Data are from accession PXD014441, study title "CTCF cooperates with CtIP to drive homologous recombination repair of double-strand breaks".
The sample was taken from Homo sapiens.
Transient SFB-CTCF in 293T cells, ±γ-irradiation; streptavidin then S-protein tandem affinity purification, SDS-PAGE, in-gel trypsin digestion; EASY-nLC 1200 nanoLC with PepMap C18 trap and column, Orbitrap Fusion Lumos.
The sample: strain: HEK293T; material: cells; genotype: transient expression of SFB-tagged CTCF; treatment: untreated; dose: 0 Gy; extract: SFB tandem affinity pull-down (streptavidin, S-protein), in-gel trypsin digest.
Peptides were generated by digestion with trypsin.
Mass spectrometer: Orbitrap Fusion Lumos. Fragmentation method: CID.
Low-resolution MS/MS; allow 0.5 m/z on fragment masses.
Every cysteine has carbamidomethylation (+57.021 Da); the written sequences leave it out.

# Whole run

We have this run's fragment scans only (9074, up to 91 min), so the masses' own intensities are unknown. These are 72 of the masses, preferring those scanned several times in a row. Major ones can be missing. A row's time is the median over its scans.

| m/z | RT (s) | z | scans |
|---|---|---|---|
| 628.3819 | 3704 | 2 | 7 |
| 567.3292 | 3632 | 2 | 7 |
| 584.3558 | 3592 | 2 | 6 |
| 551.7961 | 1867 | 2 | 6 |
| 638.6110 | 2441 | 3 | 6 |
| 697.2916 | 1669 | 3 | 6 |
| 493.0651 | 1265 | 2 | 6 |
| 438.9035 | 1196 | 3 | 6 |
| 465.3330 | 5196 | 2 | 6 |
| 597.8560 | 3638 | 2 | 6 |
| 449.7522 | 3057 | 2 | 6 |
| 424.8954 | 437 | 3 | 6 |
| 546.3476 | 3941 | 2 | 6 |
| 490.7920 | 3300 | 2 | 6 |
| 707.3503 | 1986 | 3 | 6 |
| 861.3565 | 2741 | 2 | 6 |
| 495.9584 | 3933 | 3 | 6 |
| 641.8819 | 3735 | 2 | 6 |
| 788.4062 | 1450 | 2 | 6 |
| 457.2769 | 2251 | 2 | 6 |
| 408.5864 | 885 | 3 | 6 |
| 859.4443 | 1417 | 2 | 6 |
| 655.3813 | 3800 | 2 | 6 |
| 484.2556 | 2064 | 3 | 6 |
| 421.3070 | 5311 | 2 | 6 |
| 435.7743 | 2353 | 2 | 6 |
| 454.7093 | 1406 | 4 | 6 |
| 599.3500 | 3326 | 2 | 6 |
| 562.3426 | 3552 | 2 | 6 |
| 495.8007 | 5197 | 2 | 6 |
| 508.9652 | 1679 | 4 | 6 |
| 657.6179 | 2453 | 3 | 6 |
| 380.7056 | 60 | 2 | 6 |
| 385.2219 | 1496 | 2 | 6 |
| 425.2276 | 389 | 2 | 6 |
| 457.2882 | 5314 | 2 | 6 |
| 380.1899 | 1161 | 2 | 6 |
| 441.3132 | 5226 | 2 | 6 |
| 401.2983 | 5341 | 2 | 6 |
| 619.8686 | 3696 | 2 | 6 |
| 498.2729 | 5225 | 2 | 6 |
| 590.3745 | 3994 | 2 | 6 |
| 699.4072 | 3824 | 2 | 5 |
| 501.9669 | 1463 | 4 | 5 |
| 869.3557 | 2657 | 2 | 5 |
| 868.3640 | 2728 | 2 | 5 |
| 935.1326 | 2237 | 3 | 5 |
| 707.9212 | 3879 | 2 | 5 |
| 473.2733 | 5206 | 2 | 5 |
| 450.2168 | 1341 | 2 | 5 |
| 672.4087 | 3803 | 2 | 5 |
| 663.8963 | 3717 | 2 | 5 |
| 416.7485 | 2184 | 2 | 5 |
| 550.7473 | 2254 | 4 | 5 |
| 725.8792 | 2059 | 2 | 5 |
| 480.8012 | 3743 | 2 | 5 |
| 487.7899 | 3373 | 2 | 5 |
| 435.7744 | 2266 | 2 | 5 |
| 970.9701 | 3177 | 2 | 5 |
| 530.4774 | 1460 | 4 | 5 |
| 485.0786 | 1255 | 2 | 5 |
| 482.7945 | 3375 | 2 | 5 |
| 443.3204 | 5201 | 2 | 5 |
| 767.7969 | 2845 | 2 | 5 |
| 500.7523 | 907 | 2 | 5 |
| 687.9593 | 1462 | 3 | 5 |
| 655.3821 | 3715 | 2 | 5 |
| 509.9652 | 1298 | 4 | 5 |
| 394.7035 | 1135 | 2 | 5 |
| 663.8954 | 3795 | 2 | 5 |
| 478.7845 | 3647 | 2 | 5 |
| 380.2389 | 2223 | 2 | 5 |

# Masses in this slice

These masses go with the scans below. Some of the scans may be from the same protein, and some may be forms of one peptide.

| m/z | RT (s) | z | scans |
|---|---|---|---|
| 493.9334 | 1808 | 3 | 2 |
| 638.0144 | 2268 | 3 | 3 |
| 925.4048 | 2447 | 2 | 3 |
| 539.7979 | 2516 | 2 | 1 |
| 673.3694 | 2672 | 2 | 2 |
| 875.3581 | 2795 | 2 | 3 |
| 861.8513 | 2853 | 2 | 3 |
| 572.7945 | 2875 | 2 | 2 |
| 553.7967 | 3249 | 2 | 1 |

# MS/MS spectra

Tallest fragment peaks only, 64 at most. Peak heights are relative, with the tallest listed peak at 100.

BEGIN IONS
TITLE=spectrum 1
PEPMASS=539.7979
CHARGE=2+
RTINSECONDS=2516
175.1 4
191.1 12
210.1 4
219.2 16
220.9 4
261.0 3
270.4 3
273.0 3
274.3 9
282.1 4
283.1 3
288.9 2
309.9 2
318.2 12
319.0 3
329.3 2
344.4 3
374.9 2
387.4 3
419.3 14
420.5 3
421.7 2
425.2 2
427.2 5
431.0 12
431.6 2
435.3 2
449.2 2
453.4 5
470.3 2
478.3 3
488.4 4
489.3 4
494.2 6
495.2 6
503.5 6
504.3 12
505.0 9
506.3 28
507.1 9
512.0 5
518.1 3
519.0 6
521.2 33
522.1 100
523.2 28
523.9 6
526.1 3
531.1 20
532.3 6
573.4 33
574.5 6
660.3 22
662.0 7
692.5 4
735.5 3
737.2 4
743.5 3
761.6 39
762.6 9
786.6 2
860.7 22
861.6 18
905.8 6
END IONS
Possible identities:
* AFVTSGELVR: 99%
Protein: Transcriptional repressor CTCF (CTCF, P49711) (or a close relative)
Ions assigned: y1 at 175.1, y2 at 274.3, y3 at 387.4, y5 at 573.4, y6 at 660.3, y7 at 761.6, y8 at 860.7, y8++ at 431.0, y9++ at 504.3, b2 at 219.2, b3 at 318.2, b4 at 419.3, b5 at 506.3, b7 at 692.5, y7-H2O at 743.5, b5-H2O at 488.4, a2 at 191.1, a5 at 478.3, prec-H2O++ at 531.1, b4 isotope at 420.5, b5 isotope at 507.1, y5 isotope at 574.5, y7 isotope at 762.6

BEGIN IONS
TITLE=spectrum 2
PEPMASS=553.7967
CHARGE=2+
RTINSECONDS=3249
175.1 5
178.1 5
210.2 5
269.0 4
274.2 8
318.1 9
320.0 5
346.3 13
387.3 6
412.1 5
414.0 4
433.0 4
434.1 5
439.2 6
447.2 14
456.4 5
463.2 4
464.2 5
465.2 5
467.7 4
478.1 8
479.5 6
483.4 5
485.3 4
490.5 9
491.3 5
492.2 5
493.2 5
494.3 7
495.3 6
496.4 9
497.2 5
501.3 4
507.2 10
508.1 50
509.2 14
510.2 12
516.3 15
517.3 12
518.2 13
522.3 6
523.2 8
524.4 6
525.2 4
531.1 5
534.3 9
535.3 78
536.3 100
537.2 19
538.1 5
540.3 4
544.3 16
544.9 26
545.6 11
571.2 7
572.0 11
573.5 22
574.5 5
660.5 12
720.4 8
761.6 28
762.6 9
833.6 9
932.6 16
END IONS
Against scan 1, this peptide measures about 28.00 Da heavier. Shared peaks include that scan's y1, y2, y3, y5, y6 and y7. Shifted by that mass: that scan's b3 to 346.3, b4 to 447.2, b5 to 534.3, b7 to 720.4.
Possible identities:
* [Formyl]-AFVTSGELVR: 85%
* other: 15%
Protein: Transcriptional repressor CTCF (CTCF, P49711) (or a close relative)
Ions assigned: y1 at 175.1, y2 at 274.2, y3 at 387.3, y5 at 573.5, y6 at 660.5, y7 at 761.6, b3 at 346.3, b4 at 447.2, b5 at 534.3, b7 at 720.4, b8 at 833.6, b9 at 932.6, b5-H2O or y4 at 516.3, prec-H2O++ at 544.9, y5 isotope at 574.5, y7 isotope at 762.6

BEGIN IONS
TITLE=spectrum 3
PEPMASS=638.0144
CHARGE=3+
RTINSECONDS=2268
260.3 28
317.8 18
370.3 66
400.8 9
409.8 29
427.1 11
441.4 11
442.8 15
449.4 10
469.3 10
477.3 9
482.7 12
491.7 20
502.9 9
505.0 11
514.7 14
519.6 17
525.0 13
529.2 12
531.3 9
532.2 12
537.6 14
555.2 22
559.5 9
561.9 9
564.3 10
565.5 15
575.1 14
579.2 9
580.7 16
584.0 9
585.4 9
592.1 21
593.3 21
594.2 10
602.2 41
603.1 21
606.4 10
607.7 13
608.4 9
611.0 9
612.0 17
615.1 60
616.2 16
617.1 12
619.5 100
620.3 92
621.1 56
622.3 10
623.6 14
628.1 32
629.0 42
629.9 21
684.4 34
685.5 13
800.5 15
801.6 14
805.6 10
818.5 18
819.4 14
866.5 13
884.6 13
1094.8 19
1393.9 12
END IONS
Possible identities:
* IGRIEDVTPIPSDSTRR: 90%
Protein: Small ribosomal subunit protein uS11 (RPS14, P62263)
Ions assigned: y4 at 519.6, y4++ at 260.3, y5++ at 317.8, y7 at 818.5, y7++ at 409.8, y9++ at 514.7, y10++ at 565.5, y11++ at 615.1, b6 at 684.4, b8 at 884.6, b10 at 1094.8, b13 at 1393.9, y7-H2O at 800.5, b9++ or y13+++ at 491.7, b6 isotope at 685.5

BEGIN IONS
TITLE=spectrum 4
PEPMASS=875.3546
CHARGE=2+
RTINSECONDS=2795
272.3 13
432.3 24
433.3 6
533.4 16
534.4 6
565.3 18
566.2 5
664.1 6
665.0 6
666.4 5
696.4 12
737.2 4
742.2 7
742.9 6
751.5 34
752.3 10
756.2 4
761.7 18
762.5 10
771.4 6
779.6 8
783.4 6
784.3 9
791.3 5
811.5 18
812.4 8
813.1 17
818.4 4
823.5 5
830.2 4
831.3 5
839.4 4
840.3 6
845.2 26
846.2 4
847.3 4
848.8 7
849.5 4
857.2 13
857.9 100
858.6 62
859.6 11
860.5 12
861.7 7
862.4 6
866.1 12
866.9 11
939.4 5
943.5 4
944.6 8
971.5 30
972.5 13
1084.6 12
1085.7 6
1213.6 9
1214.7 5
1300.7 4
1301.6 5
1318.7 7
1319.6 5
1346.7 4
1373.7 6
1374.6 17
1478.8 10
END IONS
Possible identities:
* TFQCELCS[Formyl]YTCPR: 90%
Protein: Transcriptional repressor CTCF (CTCF, P49711)
Ions assigned: y2 at 272.3, y3 at 432.3, y4 at 533.4, y5 at 696.4, y6 at 811.5, y7 at 971.5, y8 at 1084.6, y9 at 1213.6, y10 at 1373.7, y11++ at 751.5, b5 at 666.4, b6 at 779.6, b7 at 939.4, b10 at 1318.7, b6-NH3 at 762.5, b10-H2O at 1300.7, b10-NH3 at 1301.6, y3 isotope at 433.3, y4 isotope at 534.4, y6 isotope at 812.4, y7 isotope at 972.5, y8 isotope at 1085.7, y9 isotope at 1214.7, b10 isotope at 1319.6

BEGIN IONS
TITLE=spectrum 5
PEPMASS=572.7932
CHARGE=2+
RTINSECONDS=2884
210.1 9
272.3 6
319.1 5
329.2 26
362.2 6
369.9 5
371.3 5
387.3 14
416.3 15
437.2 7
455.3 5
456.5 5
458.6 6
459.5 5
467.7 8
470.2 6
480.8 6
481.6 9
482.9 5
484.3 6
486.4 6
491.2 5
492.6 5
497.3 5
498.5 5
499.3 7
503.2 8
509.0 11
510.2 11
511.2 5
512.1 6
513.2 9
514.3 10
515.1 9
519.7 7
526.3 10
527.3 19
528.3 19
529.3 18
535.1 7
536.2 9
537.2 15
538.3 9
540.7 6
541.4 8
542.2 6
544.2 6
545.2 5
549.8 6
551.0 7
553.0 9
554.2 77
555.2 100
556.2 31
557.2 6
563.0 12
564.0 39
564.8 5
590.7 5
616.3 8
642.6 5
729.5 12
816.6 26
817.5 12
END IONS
Possible identities:
* [Formyl]-GCGTVLLSGPR: 70%
* GCGT[Formyl]VLLSGPR: 15%
The fragments leave the site open.
Protein: Large ribosomal subunit protein eL18 (RPL18, Q07020)
Ions assigned (first sequence): y2 at 272.3, y3 at 329.2, y4 at 416.3, y5 at 529.3, y7++ at 371.3, b5 at 503.2, b6 at 616.3, b7 at 729.5, b8 at 816.6, prec-H2O++ at 564.0, b8 isotope at 817.5

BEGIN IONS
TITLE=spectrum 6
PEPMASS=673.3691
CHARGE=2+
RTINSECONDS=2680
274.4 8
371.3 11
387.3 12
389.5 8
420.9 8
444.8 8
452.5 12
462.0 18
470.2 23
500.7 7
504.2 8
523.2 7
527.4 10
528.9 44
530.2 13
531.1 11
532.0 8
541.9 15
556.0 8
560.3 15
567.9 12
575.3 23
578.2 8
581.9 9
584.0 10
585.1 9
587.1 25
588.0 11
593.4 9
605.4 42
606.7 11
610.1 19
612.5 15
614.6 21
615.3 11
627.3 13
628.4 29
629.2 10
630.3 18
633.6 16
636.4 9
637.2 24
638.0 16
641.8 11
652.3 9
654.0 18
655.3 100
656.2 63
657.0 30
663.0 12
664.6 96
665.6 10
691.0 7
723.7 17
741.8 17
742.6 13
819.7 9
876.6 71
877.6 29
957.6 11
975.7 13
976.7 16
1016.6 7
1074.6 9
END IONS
Possible identities:
* TAVVVGTITDDVR: 99%
Protein: Large ribosomal subunit protein eL18 (RPL18, Q07020)
Ions assigned: y2 at 274.4, y3 at 389.5, y5 at 605.4, y7 at 819.7, y8 at 876.6, y9 at 975.7, y10 at 1074.6, b4 at 371.3, b6 at 527.4, b7 at 628.4, y10-H2O++ at 528.9, b10 or y9-H2O at 957.6, prec-H2O++ at 664.6, y8 isotope at 877.6

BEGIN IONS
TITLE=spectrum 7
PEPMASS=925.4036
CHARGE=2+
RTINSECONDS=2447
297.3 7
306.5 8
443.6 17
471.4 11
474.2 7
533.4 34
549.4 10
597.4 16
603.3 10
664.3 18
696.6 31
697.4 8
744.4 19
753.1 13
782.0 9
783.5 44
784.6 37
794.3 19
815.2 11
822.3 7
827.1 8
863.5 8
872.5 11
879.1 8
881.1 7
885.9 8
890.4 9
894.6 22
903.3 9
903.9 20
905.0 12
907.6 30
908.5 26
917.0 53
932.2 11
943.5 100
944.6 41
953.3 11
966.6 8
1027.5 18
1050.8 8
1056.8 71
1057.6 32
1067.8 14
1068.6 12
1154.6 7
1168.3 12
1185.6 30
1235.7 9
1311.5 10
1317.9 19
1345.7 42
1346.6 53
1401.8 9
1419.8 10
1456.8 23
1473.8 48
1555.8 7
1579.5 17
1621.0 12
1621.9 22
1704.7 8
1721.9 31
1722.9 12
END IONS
Against scan 4, the neutral mass is about 100.10 Da heavier. Recurring here: scan 4's y4 and y5. Moved by the same mass: scan 4's y10 to 1473.8 (y11 here).
Possible identities:
* KTFQCELCSYTCPR: 99%
Protein: Transcriptional repressor CTCF (CTCF, P49711)
Ions assigned: y4 at 533.4, y5 at 696.6, y6 at 783.5, y7 at 943.5, y8 at 1056.8, y9 at 1185.6, y10 at 1345.7, y11 at 1473.8, y12 at 1621.0, y13 at 1721.9, b6 at 794.3, b7 at 907.6, b8 at 1067.8, b9 at 1154.6, b10 at 1317.9, y11-NH3 at 1456.8, y13-NH3 at 1704.7, b7-NH3 at 890.4, b8-NH3 at 1050.8, b11-NH3 at 1401.8, y5 isotope at 697.4, y7 isotope at 944.6, y8 isotope at 1057.6, y13 isotope at 1722.9

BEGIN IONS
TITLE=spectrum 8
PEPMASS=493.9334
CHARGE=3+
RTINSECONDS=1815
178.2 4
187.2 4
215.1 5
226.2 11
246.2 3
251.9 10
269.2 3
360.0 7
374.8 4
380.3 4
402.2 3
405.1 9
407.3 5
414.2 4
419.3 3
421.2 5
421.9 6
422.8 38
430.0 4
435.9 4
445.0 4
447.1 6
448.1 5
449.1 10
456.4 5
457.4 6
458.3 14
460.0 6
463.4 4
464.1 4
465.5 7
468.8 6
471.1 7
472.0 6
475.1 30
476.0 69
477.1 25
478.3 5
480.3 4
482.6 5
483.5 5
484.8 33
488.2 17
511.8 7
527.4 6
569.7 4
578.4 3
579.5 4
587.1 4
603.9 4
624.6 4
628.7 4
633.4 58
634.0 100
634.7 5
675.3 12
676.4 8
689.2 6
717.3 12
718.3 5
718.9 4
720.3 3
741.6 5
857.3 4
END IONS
Possible identities:
* ETICRVTGGMKVK selected as M+1: 40%
* other: 60%
Protein: Small ribosomal subunit protein uS11 (RPS14, P62263), if the peptide is right
Ions assigned: y2 at 246.2, y7 at 720.3, y12++ at 675.3

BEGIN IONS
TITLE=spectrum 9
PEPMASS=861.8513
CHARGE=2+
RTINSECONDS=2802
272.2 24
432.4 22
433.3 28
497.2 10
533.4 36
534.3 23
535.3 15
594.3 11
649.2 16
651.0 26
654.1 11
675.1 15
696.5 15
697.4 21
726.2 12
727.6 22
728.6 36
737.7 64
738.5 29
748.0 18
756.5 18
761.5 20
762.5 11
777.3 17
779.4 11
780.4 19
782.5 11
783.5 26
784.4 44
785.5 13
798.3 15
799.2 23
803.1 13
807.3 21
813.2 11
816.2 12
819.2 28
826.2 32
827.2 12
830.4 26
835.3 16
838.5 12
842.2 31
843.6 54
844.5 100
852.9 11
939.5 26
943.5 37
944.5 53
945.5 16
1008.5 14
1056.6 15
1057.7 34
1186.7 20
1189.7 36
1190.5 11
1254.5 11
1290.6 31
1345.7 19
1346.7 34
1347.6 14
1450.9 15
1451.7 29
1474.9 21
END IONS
Possible identities: unidentified

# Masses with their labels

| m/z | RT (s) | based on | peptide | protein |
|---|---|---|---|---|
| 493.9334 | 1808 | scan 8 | ETICRVTGGMKVK selected as M+1 (only a guess) | RPS14, if the peptide is right |
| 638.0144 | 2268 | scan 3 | IGRIEDVTPIPSDSTRR | RPS14 |
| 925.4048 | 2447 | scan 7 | KTFQCELCSYTCPR | CTCF |
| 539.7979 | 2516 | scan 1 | AFVTSGELVR | CTCF (or a close relative) |
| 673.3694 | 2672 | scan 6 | TAVVVGTITDDVR | RPL18 |
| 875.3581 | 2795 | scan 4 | TFQCELCS[Formyl]YTCPR | CTCF |
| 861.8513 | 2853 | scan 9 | unknown | - |
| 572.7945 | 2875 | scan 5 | [Formyl]-GCGTVLLSGPR (site uncertain) | RPL18 |
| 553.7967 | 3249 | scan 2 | [Formyl]-AFVTSGELVR | CTCF (or a close relative) |

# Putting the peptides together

- Scans 1, 2, 4 and 7: 3 peptides of Transcriptional repressor CTCF (CTCF, P49711). These scans cover residues 264-277 and 330-339 of its 727 residues. 1 of the peptides could also come from a close relative.
- Scans 5 and 6: 2 peptides of Large ribosomal subunit protein eL18 (RPL18, Q07020). These scans cover residues 79-91 and 133-143 of its 188 residues.